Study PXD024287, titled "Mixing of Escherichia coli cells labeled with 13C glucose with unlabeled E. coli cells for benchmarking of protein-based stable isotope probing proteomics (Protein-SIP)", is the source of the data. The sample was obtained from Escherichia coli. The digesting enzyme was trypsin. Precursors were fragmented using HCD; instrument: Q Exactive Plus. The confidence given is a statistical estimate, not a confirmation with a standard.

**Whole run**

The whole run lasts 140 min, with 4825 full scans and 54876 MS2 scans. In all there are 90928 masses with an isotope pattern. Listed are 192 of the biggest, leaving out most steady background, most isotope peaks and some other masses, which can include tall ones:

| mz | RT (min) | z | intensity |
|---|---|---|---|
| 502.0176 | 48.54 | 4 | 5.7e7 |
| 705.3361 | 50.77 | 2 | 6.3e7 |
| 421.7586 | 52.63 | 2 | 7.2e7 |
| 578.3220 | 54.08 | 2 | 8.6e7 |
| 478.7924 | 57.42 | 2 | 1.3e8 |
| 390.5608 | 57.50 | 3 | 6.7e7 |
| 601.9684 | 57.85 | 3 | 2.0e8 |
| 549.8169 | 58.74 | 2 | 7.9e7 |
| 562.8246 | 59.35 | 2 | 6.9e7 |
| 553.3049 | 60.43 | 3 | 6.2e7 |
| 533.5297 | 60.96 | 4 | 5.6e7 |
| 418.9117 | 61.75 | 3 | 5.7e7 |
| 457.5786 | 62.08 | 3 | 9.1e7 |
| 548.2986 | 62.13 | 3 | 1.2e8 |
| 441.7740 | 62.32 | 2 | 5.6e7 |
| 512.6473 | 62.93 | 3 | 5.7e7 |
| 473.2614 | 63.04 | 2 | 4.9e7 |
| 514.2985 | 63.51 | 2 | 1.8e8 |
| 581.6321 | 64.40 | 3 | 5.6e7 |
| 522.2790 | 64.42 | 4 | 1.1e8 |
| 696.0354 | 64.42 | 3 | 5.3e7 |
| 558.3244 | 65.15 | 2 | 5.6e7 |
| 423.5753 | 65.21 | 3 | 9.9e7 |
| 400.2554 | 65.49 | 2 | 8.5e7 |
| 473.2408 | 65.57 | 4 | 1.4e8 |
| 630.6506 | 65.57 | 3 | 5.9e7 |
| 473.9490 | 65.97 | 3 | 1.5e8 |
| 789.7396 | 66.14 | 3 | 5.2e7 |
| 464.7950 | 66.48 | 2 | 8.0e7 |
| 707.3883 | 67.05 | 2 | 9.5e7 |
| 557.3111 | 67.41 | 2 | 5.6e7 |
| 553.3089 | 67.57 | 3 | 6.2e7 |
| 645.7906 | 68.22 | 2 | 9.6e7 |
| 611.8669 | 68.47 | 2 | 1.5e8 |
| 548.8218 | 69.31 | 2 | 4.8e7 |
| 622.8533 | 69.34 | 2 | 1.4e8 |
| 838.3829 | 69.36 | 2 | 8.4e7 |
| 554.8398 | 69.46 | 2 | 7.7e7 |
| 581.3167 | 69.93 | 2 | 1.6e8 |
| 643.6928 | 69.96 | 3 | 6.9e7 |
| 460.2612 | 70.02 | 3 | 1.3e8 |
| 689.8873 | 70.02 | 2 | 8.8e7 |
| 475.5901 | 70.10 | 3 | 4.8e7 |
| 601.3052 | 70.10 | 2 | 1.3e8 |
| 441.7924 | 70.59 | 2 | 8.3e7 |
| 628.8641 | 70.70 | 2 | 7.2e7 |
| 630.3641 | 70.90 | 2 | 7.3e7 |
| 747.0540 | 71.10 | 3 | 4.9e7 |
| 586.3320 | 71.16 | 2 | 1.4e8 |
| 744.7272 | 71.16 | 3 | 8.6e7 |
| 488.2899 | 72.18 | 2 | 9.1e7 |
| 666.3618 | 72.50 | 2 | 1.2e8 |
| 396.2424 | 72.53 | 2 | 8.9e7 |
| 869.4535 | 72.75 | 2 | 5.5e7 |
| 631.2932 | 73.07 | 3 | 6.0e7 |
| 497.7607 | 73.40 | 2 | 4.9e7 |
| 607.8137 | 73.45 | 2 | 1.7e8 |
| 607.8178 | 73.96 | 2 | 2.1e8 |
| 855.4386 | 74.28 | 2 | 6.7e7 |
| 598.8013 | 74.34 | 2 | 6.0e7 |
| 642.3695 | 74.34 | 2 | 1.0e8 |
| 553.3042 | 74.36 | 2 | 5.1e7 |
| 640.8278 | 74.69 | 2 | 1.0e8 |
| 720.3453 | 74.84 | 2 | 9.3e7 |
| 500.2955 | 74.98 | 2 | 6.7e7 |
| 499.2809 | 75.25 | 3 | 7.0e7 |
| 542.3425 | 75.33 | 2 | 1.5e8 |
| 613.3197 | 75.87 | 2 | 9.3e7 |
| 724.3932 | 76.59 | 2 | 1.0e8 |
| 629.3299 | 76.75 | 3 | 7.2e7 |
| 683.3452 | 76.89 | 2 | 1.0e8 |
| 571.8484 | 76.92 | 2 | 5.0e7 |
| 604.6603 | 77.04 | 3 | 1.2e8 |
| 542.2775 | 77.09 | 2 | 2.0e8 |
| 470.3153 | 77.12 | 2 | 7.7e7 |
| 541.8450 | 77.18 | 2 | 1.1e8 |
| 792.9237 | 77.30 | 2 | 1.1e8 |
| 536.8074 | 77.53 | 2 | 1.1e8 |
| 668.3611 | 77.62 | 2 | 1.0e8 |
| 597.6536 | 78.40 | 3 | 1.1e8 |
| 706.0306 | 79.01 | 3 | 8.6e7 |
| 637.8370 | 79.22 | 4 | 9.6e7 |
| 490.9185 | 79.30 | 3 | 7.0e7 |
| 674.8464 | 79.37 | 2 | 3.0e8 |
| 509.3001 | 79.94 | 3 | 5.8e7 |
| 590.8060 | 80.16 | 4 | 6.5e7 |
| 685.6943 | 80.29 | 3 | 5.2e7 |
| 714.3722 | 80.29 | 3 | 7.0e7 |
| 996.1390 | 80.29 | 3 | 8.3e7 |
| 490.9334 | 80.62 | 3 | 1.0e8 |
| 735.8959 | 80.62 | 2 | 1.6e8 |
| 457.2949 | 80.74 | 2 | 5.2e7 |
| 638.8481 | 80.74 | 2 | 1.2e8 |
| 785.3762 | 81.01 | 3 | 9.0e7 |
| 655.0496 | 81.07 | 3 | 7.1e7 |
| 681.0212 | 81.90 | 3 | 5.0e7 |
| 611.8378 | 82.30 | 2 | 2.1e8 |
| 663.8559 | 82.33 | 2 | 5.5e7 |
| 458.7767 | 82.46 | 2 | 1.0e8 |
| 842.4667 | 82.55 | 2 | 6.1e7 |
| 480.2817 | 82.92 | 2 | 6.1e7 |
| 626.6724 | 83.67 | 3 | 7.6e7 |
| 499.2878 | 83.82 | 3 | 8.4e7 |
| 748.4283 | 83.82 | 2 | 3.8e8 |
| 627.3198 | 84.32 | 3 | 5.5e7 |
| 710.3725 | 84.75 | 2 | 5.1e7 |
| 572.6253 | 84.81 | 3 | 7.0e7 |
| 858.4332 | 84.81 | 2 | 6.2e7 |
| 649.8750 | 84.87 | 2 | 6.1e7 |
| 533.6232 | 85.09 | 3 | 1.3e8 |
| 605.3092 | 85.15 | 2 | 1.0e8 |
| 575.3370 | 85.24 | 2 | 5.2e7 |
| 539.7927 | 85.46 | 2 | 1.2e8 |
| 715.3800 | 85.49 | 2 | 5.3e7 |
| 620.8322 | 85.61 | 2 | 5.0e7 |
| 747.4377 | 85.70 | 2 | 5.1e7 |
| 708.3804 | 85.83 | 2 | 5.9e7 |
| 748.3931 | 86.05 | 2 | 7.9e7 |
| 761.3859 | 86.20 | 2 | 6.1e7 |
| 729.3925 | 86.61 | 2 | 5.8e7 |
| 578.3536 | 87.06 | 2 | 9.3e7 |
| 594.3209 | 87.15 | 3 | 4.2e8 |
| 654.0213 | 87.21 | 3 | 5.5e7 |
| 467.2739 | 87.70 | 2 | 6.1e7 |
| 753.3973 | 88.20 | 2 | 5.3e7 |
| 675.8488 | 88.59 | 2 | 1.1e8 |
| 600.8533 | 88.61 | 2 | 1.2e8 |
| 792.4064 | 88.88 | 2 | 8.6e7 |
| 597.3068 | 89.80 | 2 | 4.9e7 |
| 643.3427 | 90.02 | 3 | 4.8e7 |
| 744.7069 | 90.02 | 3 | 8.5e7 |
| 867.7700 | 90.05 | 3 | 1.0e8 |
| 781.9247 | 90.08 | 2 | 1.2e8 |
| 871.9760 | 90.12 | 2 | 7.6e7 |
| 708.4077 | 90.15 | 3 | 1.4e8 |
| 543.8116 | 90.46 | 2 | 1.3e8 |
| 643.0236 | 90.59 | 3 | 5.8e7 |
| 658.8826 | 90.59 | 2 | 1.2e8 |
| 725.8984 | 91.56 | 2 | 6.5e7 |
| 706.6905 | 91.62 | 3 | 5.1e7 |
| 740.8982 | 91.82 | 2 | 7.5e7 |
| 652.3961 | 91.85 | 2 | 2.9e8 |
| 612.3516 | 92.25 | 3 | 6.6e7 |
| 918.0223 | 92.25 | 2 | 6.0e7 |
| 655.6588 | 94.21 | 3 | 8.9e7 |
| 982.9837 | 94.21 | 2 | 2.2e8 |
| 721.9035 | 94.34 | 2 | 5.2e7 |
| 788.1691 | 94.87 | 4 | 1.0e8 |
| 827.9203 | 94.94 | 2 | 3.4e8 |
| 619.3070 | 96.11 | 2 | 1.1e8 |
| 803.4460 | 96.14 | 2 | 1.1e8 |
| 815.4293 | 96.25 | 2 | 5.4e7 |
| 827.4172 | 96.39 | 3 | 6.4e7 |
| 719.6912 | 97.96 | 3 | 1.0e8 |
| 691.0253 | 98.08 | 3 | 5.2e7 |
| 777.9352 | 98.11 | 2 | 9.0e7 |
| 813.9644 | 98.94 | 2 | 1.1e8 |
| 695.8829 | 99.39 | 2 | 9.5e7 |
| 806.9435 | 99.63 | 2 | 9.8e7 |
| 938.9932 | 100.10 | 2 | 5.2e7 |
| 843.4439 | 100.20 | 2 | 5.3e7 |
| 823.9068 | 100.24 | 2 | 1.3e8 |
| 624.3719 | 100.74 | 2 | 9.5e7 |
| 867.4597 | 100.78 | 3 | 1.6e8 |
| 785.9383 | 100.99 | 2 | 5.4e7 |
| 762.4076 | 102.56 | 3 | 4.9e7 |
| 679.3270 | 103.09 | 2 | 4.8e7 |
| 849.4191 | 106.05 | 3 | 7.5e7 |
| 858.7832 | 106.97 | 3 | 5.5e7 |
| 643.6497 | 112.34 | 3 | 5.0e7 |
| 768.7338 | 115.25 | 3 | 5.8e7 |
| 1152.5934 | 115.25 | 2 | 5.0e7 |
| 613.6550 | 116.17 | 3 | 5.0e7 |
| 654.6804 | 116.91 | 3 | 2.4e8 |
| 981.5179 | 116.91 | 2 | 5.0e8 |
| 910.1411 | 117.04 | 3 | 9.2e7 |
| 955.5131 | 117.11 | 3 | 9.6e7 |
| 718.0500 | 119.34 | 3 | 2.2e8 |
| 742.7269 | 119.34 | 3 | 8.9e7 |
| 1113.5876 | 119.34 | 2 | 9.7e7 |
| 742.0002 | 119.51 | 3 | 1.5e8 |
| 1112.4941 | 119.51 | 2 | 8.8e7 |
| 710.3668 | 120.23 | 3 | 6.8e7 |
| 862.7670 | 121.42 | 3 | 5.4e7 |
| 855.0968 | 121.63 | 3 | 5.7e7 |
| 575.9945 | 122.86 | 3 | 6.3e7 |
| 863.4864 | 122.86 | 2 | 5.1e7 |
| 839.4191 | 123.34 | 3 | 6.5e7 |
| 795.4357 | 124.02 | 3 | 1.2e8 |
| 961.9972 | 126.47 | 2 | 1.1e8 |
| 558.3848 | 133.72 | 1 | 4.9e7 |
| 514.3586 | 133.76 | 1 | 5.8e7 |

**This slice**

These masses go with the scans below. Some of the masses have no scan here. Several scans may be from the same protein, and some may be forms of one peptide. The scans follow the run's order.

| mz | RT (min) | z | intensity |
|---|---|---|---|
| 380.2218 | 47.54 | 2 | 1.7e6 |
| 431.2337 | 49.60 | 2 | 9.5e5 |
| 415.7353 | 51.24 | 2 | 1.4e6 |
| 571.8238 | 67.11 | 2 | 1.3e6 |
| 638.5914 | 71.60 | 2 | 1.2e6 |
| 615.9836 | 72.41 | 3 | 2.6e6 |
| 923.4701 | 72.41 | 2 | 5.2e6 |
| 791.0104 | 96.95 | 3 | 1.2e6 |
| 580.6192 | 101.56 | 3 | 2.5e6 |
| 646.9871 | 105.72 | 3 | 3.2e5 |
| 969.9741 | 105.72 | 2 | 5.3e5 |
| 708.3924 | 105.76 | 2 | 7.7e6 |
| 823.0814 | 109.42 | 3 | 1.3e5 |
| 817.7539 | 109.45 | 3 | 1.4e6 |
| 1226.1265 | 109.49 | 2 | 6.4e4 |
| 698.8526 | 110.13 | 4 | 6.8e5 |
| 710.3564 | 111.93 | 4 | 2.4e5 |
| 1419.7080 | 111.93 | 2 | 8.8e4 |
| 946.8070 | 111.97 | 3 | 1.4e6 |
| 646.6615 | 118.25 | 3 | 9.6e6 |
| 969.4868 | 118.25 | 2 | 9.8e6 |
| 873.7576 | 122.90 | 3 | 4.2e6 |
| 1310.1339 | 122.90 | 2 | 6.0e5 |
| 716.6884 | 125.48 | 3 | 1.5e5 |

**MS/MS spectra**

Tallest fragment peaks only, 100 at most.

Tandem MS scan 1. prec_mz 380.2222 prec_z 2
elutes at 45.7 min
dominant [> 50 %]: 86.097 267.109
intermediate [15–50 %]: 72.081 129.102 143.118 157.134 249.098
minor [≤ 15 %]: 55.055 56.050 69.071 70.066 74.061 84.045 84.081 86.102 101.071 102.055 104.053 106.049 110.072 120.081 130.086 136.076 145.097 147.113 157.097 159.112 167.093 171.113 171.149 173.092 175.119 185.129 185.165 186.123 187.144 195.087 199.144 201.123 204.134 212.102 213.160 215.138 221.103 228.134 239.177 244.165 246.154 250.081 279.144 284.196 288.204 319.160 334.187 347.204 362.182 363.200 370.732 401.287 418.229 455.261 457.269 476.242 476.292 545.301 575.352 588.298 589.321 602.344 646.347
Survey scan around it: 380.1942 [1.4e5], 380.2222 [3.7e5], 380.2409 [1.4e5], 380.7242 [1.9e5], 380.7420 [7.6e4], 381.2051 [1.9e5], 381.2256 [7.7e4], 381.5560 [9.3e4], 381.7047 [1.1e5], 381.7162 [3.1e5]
Identified fragments:
| m/z | ion |
|---|---|
| 86.097 | immonium L/I |
| 143.118 | a2 |
| 171.113 | b2 |
| 175.119 | y1 |
| 347.204 | y3 |
| 84.045 | immonium E-H2O |
| 74.061 | immonium T |
| 476.242 | y4 |
| 646.347 | y6 |
| 589.321 | y5 |
| 284.196 | b3 |
| 246.154 | y2 |
| 102.055 | immonium E |
Peptide candidates:
1. IGLETAR (0.99)
Source protein: Carbamoyl phosphate synthase large chain (carB, P00968)

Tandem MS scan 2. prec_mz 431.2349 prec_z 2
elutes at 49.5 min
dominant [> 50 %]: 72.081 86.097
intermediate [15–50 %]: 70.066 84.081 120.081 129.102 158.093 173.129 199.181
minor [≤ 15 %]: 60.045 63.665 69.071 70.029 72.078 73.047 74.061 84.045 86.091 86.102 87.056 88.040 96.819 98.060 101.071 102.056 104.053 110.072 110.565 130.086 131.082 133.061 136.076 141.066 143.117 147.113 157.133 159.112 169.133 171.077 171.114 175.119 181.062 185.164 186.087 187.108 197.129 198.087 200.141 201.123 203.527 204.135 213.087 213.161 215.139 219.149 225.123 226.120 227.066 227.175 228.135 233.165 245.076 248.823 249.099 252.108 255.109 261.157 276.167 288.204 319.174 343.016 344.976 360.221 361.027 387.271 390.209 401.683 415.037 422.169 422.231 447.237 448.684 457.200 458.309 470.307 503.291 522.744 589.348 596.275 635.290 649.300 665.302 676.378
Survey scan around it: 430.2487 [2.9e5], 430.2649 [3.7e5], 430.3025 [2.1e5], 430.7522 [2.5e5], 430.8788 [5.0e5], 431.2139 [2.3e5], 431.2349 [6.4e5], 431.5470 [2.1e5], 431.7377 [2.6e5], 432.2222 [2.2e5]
Identified fragments:
| m/z | ion |
|---|---|
| 86.097 | immonium L/I |
| 72.081 | immonium V |
| 158.093 | a2 |
| 175.119 | y1 |
| 458.309 | y4 |
| 186.087 | b2 |
| 87.056 | a1 |
| 387.271 | y3 |
| 255.109 | b3-H2O |
| 60.045 | immonium S |
| 422.231 | precursor-H2O++ |
| 288.204 | y2 |
| 589.348 | y5 |
| 104.053 | immonium M |
| 676.378 | y6 |
Peptide candidates:
1. NASMAVLR (0.99)
Source protein: Carbamoyl phosphate synthase large chain (carB, P00968)

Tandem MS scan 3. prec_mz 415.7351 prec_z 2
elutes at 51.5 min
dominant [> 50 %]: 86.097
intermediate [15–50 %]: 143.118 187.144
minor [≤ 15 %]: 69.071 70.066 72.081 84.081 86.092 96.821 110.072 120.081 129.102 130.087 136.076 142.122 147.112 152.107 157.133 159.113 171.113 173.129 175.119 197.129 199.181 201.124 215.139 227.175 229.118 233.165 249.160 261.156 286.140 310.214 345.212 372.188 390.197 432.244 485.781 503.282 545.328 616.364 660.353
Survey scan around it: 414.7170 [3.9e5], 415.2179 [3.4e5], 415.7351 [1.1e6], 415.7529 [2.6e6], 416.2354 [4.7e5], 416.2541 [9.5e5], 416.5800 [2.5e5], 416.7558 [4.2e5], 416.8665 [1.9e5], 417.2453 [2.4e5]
Identified fragments:
| m/z | ion |
|---|---|
| 86.097 | immonium L/I |
| 143.118 | a2 |
| 129.102 | y1-H2O |
| 171.113 | b2 |
| 345.212 | y3 |
| 147.112 | y1 |
| 432.244 | y4 |
| 84.081 | immonium K-NH3 |
| 201.124 | internal LS |
| 286.140 | b3 |
| 545.328 | y5 |
| 70.066 | immonium P |
| 660.353 | y6 |
| 130.087 | y1-NH3 |
| 173.129 | internal LS-CO |
| 229.118 | internal LD |
Peptide candidates:
1. GLDLSPTK (0.99)
Source protein: Carbamoyl phosphate synthase large chain (carB, P00968)

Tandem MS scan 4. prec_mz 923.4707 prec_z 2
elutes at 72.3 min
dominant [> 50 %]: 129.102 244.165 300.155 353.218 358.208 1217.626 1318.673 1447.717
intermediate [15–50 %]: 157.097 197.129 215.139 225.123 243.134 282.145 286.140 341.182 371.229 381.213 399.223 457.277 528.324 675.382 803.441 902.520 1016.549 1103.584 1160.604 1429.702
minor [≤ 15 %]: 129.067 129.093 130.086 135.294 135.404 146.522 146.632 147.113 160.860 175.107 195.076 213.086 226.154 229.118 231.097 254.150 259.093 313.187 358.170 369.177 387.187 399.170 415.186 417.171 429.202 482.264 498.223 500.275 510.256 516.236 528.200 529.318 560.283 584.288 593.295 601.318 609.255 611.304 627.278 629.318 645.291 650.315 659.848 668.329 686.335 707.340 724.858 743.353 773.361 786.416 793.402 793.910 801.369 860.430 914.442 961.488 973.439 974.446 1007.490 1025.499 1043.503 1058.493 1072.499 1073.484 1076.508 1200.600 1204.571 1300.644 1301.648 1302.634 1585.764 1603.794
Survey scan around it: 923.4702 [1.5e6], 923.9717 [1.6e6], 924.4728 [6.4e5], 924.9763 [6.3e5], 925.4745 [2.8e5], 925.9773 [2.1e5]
Identified fragments:
| m/z | ion |
|---|---|
| 1318.673 | y13 |
| 1217.626 | y12 |
| 358.208 | y3 |
| 1447.717 | y14 |
| 244.165 | y2 |
| 129.102 | y1-H2O |
| 300.155 | b3 |
| 215.139 | a2 |
| 381.213 | b4-H2O |
| 803.441 | y7 |
| 675.382 | y6 |
| 1160.604 | y11 |
| 225.123 | b2-H2O |
| 371.229 | a4 |
| 282.145 | b3-H2O |
| 399.223 | b4 |
| 1103.584 | y10 |
| 341.182 | y3-NH3 |
| 1016.549 | y9 |
| 457.277 | y4 |
| 243.134 | b2 |
| 157.097 | internal GV |
| 286.140 | internal GVE |
| 1429.702 | y14-H2O |
| 1603.794 | y16 |
| 510.256 | b5-H2O |
| 147.113 | y1 |
| 611.304 | b6-H2O |
| 1025.499 | b11-H2O |
| 387.187 | internal GVET |
| 226.154 | y2-H2O |
| 786.416 | y7-NH3 |
| 229.118 | internal VE |
| 231.097 | internal ET |
| 1301.648 | y13-NH3 |
| 213.086 | internal ET-H2O |
| 1200.600 | y12-NH3 |
| 668.329 | b7-H2O |
| 1043.503 | b11 |
| 130.086 | y1-NH3 |
| 601.318 | a6 |
| 793.910 | y16-H2O++ 13C |
| 358.170 | internal GSNV |
| 686.335 | b7 |
| 629.318 | b6 |
| 743.353 | b8 |
| 793.402 | y16-H2O++ |
Peptide candidates:
1. EIGVETGGSNVQFAVNPK (0.99)
Source protein: Carbamoyl phosphate synthase large chain (carB, P00968)

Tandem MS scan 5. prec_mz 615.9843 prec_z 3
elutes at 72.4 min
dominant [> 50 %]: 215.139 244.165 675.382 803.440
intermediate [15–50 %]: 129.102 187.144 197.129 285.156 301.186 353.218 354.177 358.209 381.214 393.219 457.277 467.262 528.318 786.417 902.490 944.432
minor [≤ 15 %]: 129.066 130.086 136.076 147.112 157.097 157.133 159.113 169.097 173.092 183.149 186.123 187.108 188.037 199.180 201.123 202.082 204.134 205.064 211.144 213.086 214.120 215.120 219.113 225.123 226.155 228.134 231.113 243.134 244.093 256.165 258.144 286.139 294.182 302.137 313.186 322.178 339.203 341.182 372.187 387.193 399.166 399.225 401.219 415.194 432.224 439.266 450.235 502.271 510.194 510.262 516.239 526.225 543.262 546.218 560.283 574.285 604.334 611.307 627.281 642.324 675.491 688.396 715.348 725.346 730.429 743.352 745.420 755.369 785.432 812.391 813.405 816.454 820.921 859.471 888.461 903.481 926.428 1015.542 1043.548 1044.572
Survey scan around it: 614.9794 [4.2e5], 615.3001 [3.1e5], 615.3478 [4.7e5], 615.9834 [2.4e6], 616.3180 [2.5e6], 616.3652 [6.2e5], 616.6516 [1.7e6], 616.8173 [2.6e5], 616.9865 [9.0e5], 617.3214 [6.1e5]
Same neutral mass as scan 4, in a different charge state and at about the same time. Recurring here: scan 4's b4, b8, y1, y2, y3, y4, y6 and y7.
Identified fragments:
| m/z | ion |
|---|---|
| 675.382 | y6 |
| 803.440 | y7 |
| 215.139 | a2 |
| 244.165 | y2 |
| 528.318 | y5 |
| 129.102 | y1-H2O |
| 358.209 | y3 |
| 786.417 | y7-NH3 |
| 457.277 | y4 |
| 381.214 | b4-H2O |
| 944.432 | b10 |
| 285.156 | internal AVN |
| 341.182 | y3-NH3 |
| 225.123 | b2-H2O |
| 926.428 | b10-H2O |
| 243.134 | b2 |
| 226.155 | y2-H2O |
| 228.134 | internal VQ |
| 147.112 | y1 |
| 186.123 | internal NV-CO |
| 286.139 | internal GVE |
| 214.120 | internal NV |
| 439.266 | y4-H2O |
| 399.225 | b4 |
| 611.307 | b6-H2O |
| 725.346 | b8-H2O |
| 130.086 | y1-NH3 |
| 157.097 | internal GV |
| 432.224 | internal FAVN |
| 743.352 | b8 |
| 202.082 | internal SN |
| 219.113 | internal FA |
Peptide candidates:
1. EIGVETGGSNVQFAVNPK (0.99)
Source protein: Carbamoyl phosphate synthase large chain (carB, P00968)

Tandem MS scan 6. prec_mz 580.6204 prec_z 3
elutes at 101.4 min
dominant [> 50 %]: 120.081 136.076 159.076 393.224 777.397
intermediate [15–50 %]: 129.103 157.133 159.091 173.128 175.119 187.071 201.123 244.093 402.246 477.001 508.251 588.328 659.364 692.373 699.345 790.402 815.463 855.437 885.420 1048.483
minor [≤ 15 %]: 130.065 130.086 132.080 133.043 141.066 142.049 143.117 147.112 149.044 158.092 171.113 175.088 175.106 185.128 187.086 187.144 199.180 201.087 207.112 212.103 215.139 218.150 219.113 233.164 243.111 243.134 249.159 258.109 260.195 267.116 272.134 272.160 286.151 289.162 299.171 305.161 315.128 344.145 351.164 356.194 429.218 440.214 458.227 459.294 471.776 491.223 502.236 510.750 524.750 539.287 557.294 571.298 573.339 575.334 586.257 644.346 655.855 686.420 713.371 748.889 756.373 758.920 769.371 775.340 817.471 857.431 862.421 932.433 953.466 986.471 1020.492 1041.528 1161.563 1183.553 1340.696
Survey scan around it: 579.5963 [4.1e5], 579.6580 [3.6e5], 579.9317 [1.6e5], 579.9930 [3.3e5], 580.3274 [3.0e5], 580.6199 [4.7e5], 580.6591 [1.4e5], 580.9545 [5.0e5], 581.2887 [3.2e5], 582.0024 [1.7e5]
Identified fragments:
| m/z | ion |
|---|---|
| 777.397 | y13++ |
| 136.076 | immonium Y |
| 159.076 | a2 |
| 393.224 | y3 |
| 120.081 | immonium F |
| 692.373 | y6 |
| 508.251 | y4 |
| 159.091 | immonium W |
| 1048.483 | b9 |
| 187.071 | b2 |
| 175.119 | y1 |
| 885.420 | b8 |
| 699.345 | b7 |
| 855.437 | y7 |
| 157.133 | internal IA-CO |
| 244.093 | b3 |
| 713.371 | y11++ |
| 185.128 | internal IA |
| 1161.563 | b10 |
| 655.855 | y10++ |
| 258.109 | internal ADA |
| 857.431 | a8 |
| 158.092 | y1-NH3 |
| 1041.528 | y8 |
| 748.889 | y12++ |
| 586.257 | b6 |
| 305.161 | y2-NH3 |
| 524.750 | b9++ |
| 1020.492 | a9 |
| 571.298 | internal DRIW |
| 272.134 | internal DR |
| 315.128 | b4 |
| 491.223 | y4-NH3 |
| 219.113 | internal AF |
Peptide candidates:
1. DAGADRIWYIADAFR (0.99)
Source protein: Carbamoyl phosphate synthase large chain (carB, P00968)
Apparently also in the isolation window: TVAEGVTEYMAWLNR, charge 3, m/z 580.62; its peaks: b2 201.123, b3 272.160, y2 289.162, y3 402.246, b5 458.227, b6 557.294, y4 588.328, y5 659.364, y6 790.402, y7 953.466, y9 1183.553

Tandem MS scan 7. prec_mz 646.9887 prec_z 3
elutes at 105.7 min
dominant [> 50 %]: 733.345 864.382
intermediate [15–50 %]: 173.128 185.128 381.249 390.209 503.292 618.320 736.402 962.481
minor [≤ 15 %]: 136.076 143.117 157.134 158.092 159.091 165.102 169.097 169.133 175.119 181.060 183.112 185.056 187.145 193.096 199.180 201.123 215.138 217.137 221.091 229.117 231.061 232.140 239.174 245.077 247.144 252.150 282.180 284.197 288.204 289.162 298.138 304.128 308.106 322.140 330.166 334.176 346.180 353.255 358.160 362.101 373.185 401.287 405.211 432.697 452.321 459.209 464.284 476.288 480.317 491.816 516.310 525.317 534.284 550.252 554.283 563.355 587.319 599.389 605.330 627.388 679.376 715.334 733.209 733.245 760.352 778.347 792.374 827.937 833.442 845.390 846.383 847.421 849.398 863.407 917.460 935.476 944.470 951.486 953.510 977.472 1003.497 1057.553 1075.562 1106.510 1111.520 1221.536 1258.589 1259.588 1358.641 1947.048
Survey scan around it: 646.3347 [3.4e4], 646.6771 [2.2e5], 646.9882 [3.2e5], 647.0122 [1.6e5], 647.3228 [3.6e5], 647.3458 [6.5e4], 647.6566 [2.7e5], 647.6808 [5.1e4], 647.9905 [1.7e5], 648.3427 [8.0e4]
Identified fragments:
| m/z | ion |
|---|---|
| 733.345 | y7 |
| 864.382 | y8 |
| 503.292 | y5 |
| 390.209 | y4 |
| 618.320 | y6 |
| 962.481 | b9 |
| 185.128 | b2 |
| 201.123 | internal LD-CO |
| 289.162 | y3 |
| 157.134 | a2 |
| 245.077 | internal DE |
| 175.119 | y1 |
| 944.470 | b9-H2O |
| 136.076 | immonium Y |
| 833.442 | b8 |
| 358.160 | internal LDE |
| 362.101 | internal MN(+0.98)D |
| 432.697 | y8++ |
| 977.472 | y9 |
| 330.166 | internal TLD |
| 715.334 | y7-H2O |
| 215.138 | internal TL |
| 846.383 | y8-H2O |
| 1221.536 | y11 |
| 605.330 | b6 |
| 373.185 | y4-NH3 |
| 1075.562 | b10 |
| 187.145 | internal TL-CO |
| 1057.553 | b10-H2O |
| 1106.510 | y10 |
| 304.128 | internal GYT-H2O |
| 284.197 | b3 |
| 229.117 | internal LD |
| 231.061 | internal N(+0.98)D |
| 587.319 | b6-H2O |
| 459.209 | internal TLDE |
| 221.091 | internal GY |
| 193.096 | internal GY-CO |
| 158.092 | y1-NH3 |
| 252.150 | y5++ |
| 322.140 | internal GYT |
| 232.140 | y2 |
Peptide candidates:
1. LAVGYTLDELMN(+0.98)DITGGR (0.99)
Source protein: Carbamoyl phosphate synthase large chain (carB, P00968)

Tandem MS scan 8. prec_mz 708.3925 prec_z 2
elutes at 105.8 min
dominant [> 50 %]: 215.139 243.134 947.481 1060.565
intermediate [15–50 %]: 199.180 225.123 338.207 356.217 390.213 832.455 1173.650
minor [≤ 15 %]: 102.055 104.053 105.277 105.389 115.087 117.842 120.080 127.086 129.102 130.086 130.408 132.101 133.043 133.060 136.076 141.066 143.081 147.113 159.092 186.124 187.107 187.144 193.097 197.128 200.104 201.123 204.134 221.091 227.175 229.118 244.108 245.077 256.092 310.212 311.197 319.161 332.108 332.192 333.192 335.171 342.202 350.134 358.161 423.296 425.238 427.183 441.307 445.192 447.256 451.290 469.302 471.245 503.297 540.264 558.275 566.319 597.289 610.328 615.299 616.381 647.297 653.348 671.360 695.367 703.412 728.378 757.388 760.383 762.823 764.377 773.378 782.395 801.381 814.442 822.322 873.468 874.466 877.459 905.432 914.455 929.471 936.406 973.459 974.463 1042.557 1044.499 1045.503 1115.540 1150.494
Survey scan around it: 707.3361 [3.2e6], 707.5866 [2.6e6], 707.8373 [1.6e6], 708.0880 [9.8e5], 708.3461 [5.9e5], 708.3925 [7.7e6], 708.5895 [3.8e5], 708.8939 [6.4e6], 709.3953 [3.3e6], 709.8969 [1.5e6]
Identified fragments:
| m/z | ion |
|---|---|
| 947.481 | y8 |
| 215.139 | a2 |
| 243.134 | b2 |
| 1060.565 | y9 |
| 390.213 | y3 |
| 1173.650 | y10 |
| 356.217 | b3 |
| 199.180 | internal LL-CO |
| 832.455 | y7 |
| 338.207 | b3-H2O |
| 225.123 | b2-H2O |
| 703.412 | y6 |
| 503.297 | y4 |
| 147.113 | y1 |
| 129.102 | y1-H2O |
| 227.175 | internal LL |
| 333.192 | y2 |
| 342.202 | internal LID |
| 130.086 | y1-NH3 |
| 451.290 | b4-H2O |
| 616.381 | y5 |
| 229.118 | internal ID |
| 445.192 | internal IDES |
| 929.471 | y8-H2O |
| 814.442 | y7-H2O |
| 358.161 | internal IDE |
| 102.055 | a1 |
| 245.077 | internal DE |
| 566.319 | b5-H2O |
| 201.123 | internal SL |
| 441.307 | a4 |
| 159.092 | immonium W |
| 332.108 | internal DES |
| 244.108 | internal GW |
| 471.245 | internal LIDE |
| 469.302 | b4 |
| 1042.557 | y9-H2O |
| 782.395 | b7-H2O |
| 695.367 | b6-H2O |
Peptide candidates:
1. ELLIDESLIGWK (0.99)
Source protein: Carbamoyl phosphate synthase large chain (carB, P00968)

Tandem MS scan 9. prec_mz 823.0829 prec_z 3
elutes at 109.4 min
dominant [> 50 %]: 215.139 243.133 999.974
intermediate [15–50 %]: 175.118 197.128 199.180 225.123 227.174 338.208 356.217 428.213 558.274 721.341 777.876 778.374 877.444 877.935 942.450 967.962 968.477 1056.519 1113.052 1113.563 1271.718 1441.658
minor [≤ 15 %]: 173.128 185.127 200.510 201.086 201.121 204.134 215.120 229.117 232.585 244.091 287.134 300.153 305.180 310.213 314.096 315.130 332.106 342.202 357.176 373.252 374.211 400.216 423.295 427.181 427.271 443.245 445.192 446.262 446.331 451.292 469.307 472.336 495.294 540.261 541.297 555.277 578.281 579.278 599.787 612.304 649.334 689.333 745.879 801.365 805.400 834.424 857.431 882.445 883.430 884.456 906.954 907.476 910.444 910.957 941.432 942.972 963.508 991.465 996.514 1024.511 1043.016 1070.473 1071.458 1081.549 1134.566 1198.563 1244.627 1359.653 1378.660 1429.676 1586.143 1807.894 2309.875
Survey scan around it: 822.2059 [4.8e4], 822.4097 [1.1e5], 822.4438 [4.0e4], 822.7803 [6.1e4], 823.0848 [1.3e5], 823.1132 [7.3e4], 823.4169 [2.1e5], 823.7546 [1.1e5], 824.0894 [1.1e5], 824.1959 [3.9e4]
Relative to scan 8, the neutral mass is about 1051.46 Da heavier. The peaks in common include that scan's b2, b3 and b4. Shifted by that mass: scan 8's y1 to 1198.563 (y9 here), y3 to 1441.658 (y11 here).
Identified fragments:
| m/z | ion |
|---|---|
| 215.139 | a2 |
| 999.974 | y16++ |
| 243.133 | b2 |
| 1056.519 | y17++ |
| 1113.563 | y18++ 13C |
| 338.208 | b3-H2O |
| 199.180 | internal LL-CO |
| 942.450 | y15++ |
| 356.217 | b3 |
| 225.123 | b2-H2O |
| 1113.052 | y18++ |
| 227.174 | internal LL |
| 175.118 | y1 |
| 877.935 | y14++ |
| 1441.658 | y11 |
| 721.341 | y11++ |
| 778.374 | y6 |
| 777.876 | y12++ |
| 451.292 | b4-H2O |
| 941.432 | y7 |
| 1070.473 | y8 |
| 1024.511 | y17-CH4SO++ |
| 1198.563 | y9 |
| 314.096 | internal DES-H2O |
| 342.202 | internal LID |
| 834.424 | y13++ |
| 445.192 | internal IDES |
| 201.121 | internal SL |
| 332.106 | internal DES |
| 1134.566 | y9-CH4SO |
| 745.879 | y12-CH4SO++ |
| 991.465 | y16-NH3++ |
| 649.334 | y5 |
| 373.252 | y3 |
| 229.117 | internal ID |
| 173.128 | internal SL-CO |
| 469.307 | b4 |
| 599.787 | y9++ |
| 443.245 | internal ESLI |
Peptide candidates:
1. ELLIDESLIGWKEYEM(+15.99)EVVR (0.99)
Source protein: Carbamoyl phosphate synthase large chain (carB, P00968)

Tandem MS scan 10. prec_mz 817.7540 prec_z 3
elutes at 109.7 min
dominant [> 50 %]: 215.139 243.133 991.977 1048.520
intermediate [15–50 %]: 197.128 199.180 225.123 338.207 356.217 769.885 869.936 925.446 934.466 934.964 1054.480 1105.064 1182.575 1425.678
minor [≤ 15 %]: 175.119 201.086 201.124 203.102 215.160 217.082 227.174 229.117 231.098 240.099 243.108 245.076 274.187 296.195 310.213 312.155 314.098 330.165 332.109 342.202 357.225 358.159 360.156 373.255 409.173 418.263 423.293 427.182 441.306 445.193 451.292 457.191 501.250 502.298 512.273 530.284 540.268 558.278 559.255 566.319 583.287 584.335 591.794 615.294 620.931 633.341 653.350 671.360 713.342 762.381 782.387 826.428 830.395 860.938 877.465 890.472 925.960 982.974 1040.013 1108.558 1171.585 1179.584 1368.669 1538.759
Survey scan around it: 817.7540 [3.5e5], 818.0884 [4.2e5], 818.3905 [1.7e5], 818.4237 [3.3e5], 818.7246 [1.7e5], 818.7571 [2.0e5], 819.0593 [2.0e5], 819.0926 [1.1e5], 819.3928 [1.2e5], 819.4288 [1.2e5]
Against scan 9, the neutral mass is about 15.99 Da lighter. The peaks in common include that scan's b2, b3, y1 and y3. Moved by the same mass: that scan's y5 to 633.341, y6 to 762.381, y7 to 925.446, y8 to 1054.480, y9 to 1182.575.
Identified fragments:
| m/z | ion |
|---|---|
| 991.977 | y16++ |
| 215.139 | a2 |
| 243.133 | b2 |
| 1048.520 | y17++ |
| 1105.064 | y18++ |
| 1425.678 | y11 |
| 356.217 | b3 |
| 338.207 | b3-H2O |
| 1054.480 | y8 |
| 925.446 | y7 |
| 199.180 | internal LL-CO |
| 1182.575 | y9 |
| 934.964 | y15++ 13C |
| 869.936 | y14++ |
| 934.466 | y15++ |
| 769.885 | y12++ |
| 225.123 | b2-H2O |
| 713.342 | y11++ |
| 633.341 | y5 |
| 1368.669 | y10 |
| 591.794 | y9++ |
| 1538.759 | y12 |
| 451.292 | b4-H2O |
| 762.381 | y6 |
| 332.109 | internal DES |
| 175.119 | y1 |
| 227.174 | internal LL |
| 314.098 | internal DES-H2O |
| 826.428 | y13++ |
| 342.202 | internal LID |
| 445.193 | internal IDES |
| 982.974 | y16-H2O++ |
| 373.255 | y3 |
| 358.159 | internal IDE |
| 245.076 | internal DE |
| 925.960 | y15-NH3++ |
| 201.124 | internal SL |
| 274.187 | y2 |
| 229.117 | internal ID |
| 566.319 | b5-H2O |
| 502.298 | y4 |
| 312.155 | internal ESL-H2O |
| 584.335 | b5 |
| 217.082 | internal ES |
| 782.387 | b7-H2O |
| 330.165 | internal ESL |
| 860.938 | y14-H2O++ |
| 583.287 | y9-NH3++ |
| 360.156 | internal MEV |
Peptide candidates:
1. ELLIDESLIGWKEYEMEVVR (0.99)
Source protein: Carbamoyl phosphate synthase large chain (carB, P00968)

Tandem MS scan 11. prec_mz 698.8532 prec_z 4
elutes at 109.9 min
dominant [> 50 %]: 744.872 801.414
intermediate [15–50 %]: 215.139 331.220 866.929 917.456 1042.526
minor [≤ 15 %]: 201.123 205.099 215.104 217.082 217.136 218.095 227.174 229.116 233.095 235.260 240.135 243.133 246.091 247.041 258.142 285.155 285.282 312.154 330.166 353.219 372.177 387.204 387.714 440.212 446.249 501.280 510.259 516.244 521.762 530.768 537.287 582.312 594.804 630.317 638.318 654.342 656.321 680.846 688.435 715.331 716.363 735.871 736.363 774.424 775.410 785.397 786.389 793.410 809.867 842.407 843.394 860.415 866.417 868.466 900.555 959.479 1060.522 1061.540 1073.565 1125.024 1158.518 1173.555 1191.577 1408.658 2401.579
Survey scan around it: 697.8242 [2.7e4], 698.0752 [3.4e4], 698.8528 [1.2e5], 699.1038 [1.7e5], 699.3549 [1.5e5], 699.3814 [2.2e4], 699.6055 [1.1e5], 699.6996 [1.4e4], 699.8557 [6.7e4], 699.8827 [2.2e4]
Identified fragments:
| m/z | ion |
|---|---|
| 744.872 | y14++ |
| 801.414 | y15++ |
| 215.139 | internal LE-CO |
| 917.456 | y17++ |
| 866.929 | y16++ |
| 1042.526 | b10-H2O |
| 331.220 | y2 |
| 860.415 | b8 |
| 716.363 | y13++ |
| 537.287 | y9++ |
| 774.424 | y6 |
| 1060.522 | b10 |
| 285.155 | b3 |
| 680.846 | y12++ |
| 205.099 | internal TM-CO |
| 959.479 | b9 |
| 842.407 | b8-H2O |
| 1173.555 | b11-H2O |
| 630.317 | y11++ |
| 233.095 | internal TM |
| 240.135 | internal GVT-H2O |
| 736.363 | y14-NH3++ |
| 735.871 | y14-H2O++ |
| 387.714 | y6++ |
| 656.321 | b6 |
| 843.394 | b8-NH3 |
| 201.123 | internal VT |
| 638.318 | b6-H2O |
| 446.249 | y3 |
| 1073.565 | y9 |
| 243.133 | internal LE |
| 594.804 | y10++ |
| 1191.577 | b11 |
| 510.259 | b5-NH3 |
| 372.177 | internal LEE |
| 229.116 | internal ID |
| 258.142 | internal GVT |
Peptide candidates:
1. QGVLEEFGVTMIGATADAIDKAEDRR (0.99)
Source protein: Carbamoyl phosphate synthase large chain (carB, P00968)

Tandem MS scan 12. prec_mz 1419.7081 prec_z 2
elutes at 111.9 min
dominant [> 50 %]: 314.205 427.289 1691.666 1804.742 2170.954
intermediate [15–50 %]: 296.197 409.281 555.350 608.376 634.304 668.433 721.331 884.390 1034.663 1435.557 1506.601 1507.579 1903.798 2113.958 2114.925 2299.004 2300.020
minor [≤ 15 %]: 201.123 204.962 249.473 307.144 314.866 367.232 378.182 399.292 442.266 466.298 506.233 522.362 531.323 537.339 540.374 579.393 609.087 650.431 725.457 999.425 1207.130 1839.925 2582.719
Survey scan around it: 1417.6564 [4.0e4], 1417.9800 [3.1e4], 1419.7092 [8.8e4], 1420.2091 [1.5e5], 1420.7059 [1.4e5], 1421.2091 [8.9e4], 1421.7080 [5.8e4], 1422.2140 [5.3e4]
Identified fragments:
| m/z | ion |
|---|---|
| 1691.666 | y15 |
| 314.205 | b3 |
| 1804.742 | y16 |
| 427.289 | b4 |
| 2170.954 | y20 |
| 884.390 | y8 |
| 721.331 | y7 |
| 1506.601 | y13 |
| 2300.020 | y22 13C |
| 1435.557 | y12 |
| 1903.798 | y17 |
| 2113.958 | y19 |
| 634.304 | y6 |
| 608.376 | internal PIVIGQ |
| 2299.004 | y22 |
| 668.433 | b7 |
| 409.281 | b4-H2O |
| 296.197 | b3-H2O |
| 1034.663 | b11 |
| 201.123 | b2 |
| 725.457 | b8 |
| 540.374 | b5 |
| 999.425 | y9 |
| 579.393 | b6-H2O |
| 367.232 | internal GPIV |
| 506.233 | y4 |
| 307.144 | y2 |
| 522.362 | b5-H2O |
| 378.182 | y3 |
| 399.292 | a4 |
| 650.431 | b7-H2O |
Peptide candidates:
1. SILILGAGPIVIGQAC(+57.02)EFDYSGAQAC(+57.02)K (0.99)
Source protein: Carbamoyl phosphate synthase large chain (carB, P00968)

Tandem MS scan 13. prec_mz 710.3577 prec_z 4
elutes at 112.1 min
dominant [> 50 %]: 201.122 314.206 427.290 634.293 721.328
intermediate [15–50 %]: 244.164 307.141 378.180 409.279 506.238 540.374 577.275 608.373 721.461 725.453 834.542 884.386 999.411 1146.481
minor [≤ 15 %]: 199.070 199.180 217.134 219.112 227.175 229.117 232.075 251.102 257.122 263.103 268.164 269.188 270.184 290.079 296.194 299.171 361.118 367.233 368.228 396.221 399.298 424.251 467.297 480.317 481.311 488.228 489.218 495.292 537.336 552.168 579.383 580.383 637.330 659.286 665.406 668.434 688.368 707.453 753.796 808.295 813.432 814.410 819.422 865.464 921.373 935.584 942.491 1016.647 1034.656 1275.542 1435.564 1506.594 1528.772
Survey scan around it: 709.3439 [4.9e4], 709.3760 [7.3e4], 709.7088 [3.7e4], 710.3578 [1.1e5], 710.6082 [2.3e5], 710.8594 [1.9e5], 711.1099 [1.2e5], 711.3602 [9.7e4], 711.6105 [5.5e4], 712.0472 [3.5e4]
The same neutral mass as scan 12, in a different charge state and at about the same time. Recurring here: that scan's y3, y4, y6, y7, y8, y9, y12 and y13.
Identified fragments:
| m/z | ion |
|---|---|
| 721.328 | y7 |
| 314.206 | b3 |
| 634.293 | y6 |
| 201.122 | b2 |
| 427.290 | b4 |
| 999.411 | y9 |
| 884.386 | y8 |
| 307.141 | y2 |
| 608.373 | internal PIVIGQ |
| 1146.481 | y10 |
| 378.180 | y3 |
| 409.279 | b4-H2O |
| 540.374 | b5 |
| 577.275 | y5 |
| 725.453 | b8 |
| 506.238 | y4 |
| 227.175 | internal IL |
| 251.102 | internal YS |
| 1435.564 | y12 |
| 257.122 | internal GQA |
| 232.075 | internal AC(+57.02) |
| 268.164 | internal GPI |
| 399.298 | a4 |
| 263.103 | internal FD |
| 1034.656 | b11 |
| 579.383 | b6-H2O |
| 668.434 | b7 |
| 299.171 | internal IGQ |
| 1016.647 | b11-H2O |
| 290.079 | internal C(+57.02)E |
| 480.317 | internal PIVIG |
| 1506.594 | y13 |
| 199.180 | internal IL-CO |
| 367.233 | internal GPIV |
| 361.118 | internal AC(+57.02)E |
| 935.584 | b10 |
| 296.194 | b3-H2O |
| 753.796 | y13++ |
| 488.228 | y4-H2O |
Peptide candidates:
1. SILILGAGPIVIGQAC(+57.02)EFDYSGAQAC(+57.02)K (0.99)
Source protein: Carbamoyl phosphate synthase large chain (carB, P00968)

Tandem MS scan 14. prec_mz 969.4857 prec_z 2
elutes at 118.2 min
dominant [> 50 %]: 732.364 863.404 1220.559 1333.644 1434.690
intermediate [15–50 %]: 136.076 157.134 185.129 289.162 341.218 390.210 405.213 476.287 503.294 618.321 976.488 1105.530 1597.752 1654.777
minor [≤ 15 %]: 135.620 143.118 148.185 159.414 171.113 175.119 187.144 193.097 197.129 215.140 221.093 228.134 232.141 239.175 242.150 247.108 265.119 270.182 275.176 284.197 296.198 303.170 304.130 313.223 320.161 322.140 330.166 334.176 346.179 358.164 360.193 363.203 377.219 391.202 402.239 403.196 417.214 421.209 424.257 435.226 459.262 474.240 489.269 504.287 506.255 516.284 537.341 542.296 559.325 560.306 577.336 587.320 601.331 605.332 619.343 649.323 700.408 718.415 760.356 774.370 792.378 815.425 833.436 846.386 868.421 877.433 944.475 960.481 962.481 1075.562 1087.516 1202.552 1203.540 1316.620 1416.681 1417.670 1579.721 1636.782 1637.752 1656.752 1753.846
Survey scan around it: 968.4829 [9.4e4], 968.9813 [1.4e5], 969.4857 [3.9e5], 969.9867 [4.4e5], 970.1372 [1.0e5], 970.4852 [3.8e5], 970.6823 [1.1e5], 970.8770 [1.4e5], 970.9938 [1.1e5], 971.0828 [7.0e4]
Relative to scan 7, this peptide measures about 0.99 Da lighter. Recurring here: scan 7's b9, b10, y1, y2, y3, y4, y5 and y6. Moved by the same mass: scan 7's y7 to 732.364, y8 to 863.404, y9 to 976.488, y10 to 1105.530, y11 to 1220.559.
Identified fragments:
| m/z | ion |
|---|---|
| 1220.559 | y11 |
| 1434.690 | y13 |
| 863.404 | y8 |
| 1333.644 | y12 |
| 732.364 | y7 |
| 976.488 | y9 |
| 390.210 | y4 |
| 1105.530 | y10 |
| 185.129 | b2 |
| 1654.777 | y15 |
| 289.162 | y3 |
| 503.294 | y5 |
| 157.134 | a2 |
| 618.321 | y6 |
| 136.076 | immonium Y |
| 476.287 | a5 |
| 1597.752 | y14 |
| 341.218 | b4 |
| 587.320 | b6-H2O |
| 322.140 | internal GYT |
| 504.287 | b5 |
| 605.332 | b6 |
| 284.197 | b3 |
| 304.130 | internal GYT-H2O |
| 232.141 | y2 |
| 320.161 | internal VGY |
| 175.119 | y1 |
| 962.481 | b9 |
| 193.097 | internal GY-CO |
| 228.134 | internal AVG |
| 265.119 | internal YT |
| 1087.516 | y10-H2O |
| 313.223 | a4 |
| 700.408 | b7-H2O |
| 215.140 | internal TL |
| 1417.670 | b13-H2O |
| 330.166 | internal TLD |
| 944.475 | b9-H2O |
| 221.093 | internal GY |
| 833.436 | b8 |
| 421.209 | internal VGYT |
| 1753.846 | y16 |
| 1203.540 | y11-NH3 |
| 577.336 | a6 |
| 197.129 | internal TL-H2O |
| 187.144 | internal TL-CO |
| 960.481 | precursor-H2O++ |
| 1416.681 | y13-H2O |
| 435.226 | internal GYTL |
| 143.118 | internal AV-CO |
| 718.415 | b7 |
| 358.164 | internal LDE |
| 247.108 | internal YT-H2O |
| 1202.552 | y11-H2O |
| 1637.752 | y15-NH3 |
| 868.421 | y16-H2O++ |
| 846.386 | y8-NH3 |
| 877.433 | y16++ |
| 815.425 | b8-H2O |
| 171.113 | internal AV |
| 1316.620 | y12-NH3 |
| 1075.562 | b10 |
Peptide candidates:
1. LAVGYTLDELMNDITGGR (0.99)
Source protein: Carbamoyl phosphate synthase large chain (carB, P00968)

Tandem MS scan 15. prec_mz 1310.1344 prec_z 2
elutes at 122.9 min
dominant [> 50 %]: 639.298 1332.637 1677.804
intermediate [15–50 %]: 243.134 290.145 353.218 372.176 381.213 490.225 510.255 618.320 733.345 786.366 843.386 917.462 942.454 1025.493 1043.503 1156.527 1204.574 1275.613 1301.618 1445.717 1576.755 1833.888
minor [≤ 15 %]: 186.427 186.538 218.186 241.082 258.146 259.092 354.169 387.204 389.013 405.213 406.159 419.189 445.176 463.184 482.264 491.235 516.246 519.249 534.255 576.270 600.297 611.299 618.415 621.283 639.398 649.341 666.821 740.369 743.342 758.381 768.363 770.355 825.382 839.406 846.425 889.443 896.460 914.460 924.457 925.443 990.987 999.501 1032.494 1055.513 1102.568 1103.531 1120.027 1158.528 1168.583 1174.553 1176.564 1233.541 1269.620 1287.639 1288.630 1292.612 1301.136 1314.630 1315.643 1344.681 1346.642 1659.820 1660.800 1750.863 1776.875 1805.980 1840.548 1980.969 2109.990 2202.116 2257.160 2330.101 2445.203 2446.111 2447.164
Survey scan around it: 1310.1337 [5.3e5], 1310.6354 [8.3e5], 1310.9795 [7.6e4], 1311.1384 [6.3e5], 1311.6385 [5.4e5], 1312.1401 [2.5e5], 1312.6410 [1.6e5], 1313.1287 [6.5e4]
Identified fragments:
| m/z | ion |
|---|---|
| 1332.637 | y13 |
| 639.298 | b6 |
| 1677.804 | y16 |
| 917.462 | y8 |
| 510.255 | b5 |
| 618.320 | y5 |
| 843.386 | b8 |
| 1445.717 | y14 |
| 786.366 | b7 |
| 381.213 | b4 |
| 1833.888 | y18 |
| 1025.493 | b10-H2O |
| 1204.574 | y11 |
| 1576.755 | y15 |
| 942.454 | b9 |
| 733.345 | y6 |
| 1043.503 | b10 |
| 1275.613 | y12 |
| 353.218 | a4 |
| 1301.618 | precursor-NH3++ |
| 1156.527 | b11-H2O |
| 490.225 | y4 |
| 372.176 | internal LEE |
| 243.134 | internal LE |
| 290.145 | y2 |
| 259.092 | internal EE |
| 1301.136 | precursor-H2O++ |
| 1032.494 | y9 |
| 1103.531 | y10 |
| 990.987 | y19++ |
| 839.406 | y16++ |
| 621.283 | b6-H2O |
| 846.425 | y7 |
| 1776.875 | y17 |
| 419.189 | y3 |
| 1980.969 | y19 |
| 1055.513 | y20++ |
| 768.363 | b7-H2O |
| 2109.990 | y20 |
| 1287.639 | b12 |
| 463.184 | internal EEFG |
| 914.460 | a9 |
| 825.382 | b8-H2O |
| 405.213 | internal FGVT |
| 1176.564 | y22++ |
| 1314.630 | y13-H2O |
| 1174.553 | b11 |
| 2330.101 | b23 |
| 1120.027 | y21++ |
| 241.082 | internal EE-H2O |
| 258.146 | internal GVT |
| 611.299 | a6 |
| 406.159 | internal EEF |
| 666.821 | y13++ |
| 1269.620 | b12-H2O |
Peptide candidates:
1. (-17.03)-QGVLEEFGVTMIGATADAIDKAEDR (0.99)
Source protein: Carbamoyl phosphate synthase large chain (carB, P00968)

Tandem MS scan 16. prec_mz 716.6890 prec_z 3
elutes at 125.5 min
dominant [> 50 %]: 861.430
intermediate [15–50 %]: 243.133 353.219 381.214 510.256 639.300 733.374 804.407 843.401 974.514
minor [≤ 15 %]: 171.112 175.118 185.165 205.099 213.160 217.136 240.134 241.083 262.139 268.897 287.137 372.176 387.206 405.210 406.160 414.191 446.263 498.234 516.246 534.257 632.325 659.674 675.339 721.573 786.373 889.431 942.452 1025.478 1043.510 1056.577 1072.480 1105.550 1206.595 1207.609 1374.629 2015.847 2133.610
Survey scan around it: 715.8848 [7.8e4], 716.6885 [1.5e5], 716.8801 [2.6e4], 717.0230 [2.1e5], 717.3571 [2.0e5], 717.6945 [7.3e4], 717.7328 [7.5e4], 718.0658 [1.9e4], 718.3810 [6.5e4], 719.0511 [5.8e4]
Relative to scan 15, this peptide measures about 471.21 Da lighter. The peaks in common include scan 15's b4, b5, b6, b7, b8, b9 and b10. Moved by the same mass: scan 15's y6 to 262.139 (y2 here), y8 to 446.263 (y4 here), y10 to 632.325 (y6 here), y11 to 733.374 (y7 here), y12 to 804.407 (y8 here).
Identified fragments:
| m/z | ion |
|---|---|
| 861.430 | y9 |
| 353.219 | a4 |
| 974.514 | y10 |
| 381.214 | b4 |
| 733.374 | y7 |
| 510.256 | b5 |
| 843.401 | b8 |
| 243.133 | internal LE |
| 804.407 | y8 |
| 639.300 | b6 |
| 786.373 | b7 |
| 446.263 | y4 |
| 632.325 | y6 |
| 262.139 | y2 |
| 1105.550 | y11 |
| 1043.510 | b10 |
| 205.099 | internal FG |
| 372.176 | internal LEE |
| 1207.609 | y12 13C |
| 1206.595 | y12 |
| 405.210 | internal FGVT |
| 406.160 | internal EEF |
| 240.134 | a3 |
| 942.452 | b9 |
| 1025.478 | b10-H2O |
| 213.160 | internal VL |
| 171.112 | internal IG |
| 185.165 | internal VL-CO |
Peptide candidates:
1. (-17.03)-QGVLEEFGVTMIGATADAIDK (0.99)
Source protein: Carbamoyl phosphate synthase large chain (carB, P00968)

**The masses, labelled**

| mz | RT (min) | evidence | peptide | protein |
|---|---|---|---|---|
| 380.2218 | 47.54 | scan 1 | IGLETAR | carB |
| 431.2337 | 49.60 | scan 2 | NASMAVLR | carB |
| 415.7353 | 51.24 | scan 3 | GLDLSPTK | carB |
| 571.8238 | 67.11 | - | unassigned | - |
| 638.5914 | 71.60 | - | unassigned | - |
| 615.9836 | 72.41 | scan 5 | EIGVETGGSNVQFAVNPK | carB |
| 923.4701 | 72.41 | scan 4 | EIGVETGGSNVQFAVNPK | carB |
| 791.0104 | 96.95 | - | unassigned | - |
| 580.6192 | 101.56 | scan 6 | DAGADRIWYIADAFR | carB |
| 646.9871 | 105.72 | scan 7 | LAVGYTLDELMN(+0.98)DITGGR | carB |
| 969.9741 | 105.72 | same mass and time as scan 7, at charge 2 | LAVGYTLDELMN(+0.98)DITGGR | carB |
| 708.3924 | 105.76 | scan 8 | ELLIDESLIGWK | carB |
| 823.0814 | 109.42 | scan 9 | ELLIDESLIGWKEYEM(+15.99)EVVR | carB |
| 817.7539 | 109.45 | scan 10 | ELLIDESLIGWKEYEMEVVR | carB |
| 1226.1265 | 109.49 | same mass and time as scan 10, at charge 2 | ELLIDESLIGWKEYEMEVVR | carB |
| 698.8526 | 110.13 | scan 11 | QGVLEEFGVTMIGATADAIDKAEDRR | carB |
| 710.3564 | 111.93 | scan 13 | SILILGAGPIVIGQAC(+57.02)EFDYSGAQAC(+57.02)K | carB |
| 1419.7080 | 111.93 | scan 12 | SILILGAGPIVIGQAC(+57.02)EFDYSGAQAC(+57.02)K | carB |
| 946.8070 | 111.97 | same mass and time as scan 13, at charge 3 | SILILGAGPIVIGQAC(+57.02)EFDYSGAQAC(+57.02)K | carB |
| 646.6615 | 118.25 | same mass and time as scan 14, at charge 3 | LAVGYTLDELMNDITGGR | carB |
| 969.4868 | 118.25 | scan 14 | LAVGYTLDELMNDITGGR | carB |
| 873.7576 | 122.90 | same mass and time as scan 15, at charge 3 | (-17.03)-QGVLEEFGVTMIGATADAIDKAEDR | carB |
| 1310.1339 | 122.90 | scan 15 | (-17.03)-QGVLEEFGVTMIGATADAIDKAEDR | carB |
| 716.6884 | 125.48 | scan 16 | (-17.03)-QGVLEEFGVTMIGATADAIDK | carB |

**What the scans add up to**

- Scans 1, 2, 3, 4, 5, 6, 7, 8, 9, 10, 11, 12, 13, 14, 15 and 16: 12 peptides of Carbamoyl phosphate synthase large chain (carB, P00968). These scans cover residues 9-35, 105-130, 139-145, 195-222, 266-291, 326-343 and 430-444 of its 1073 residues.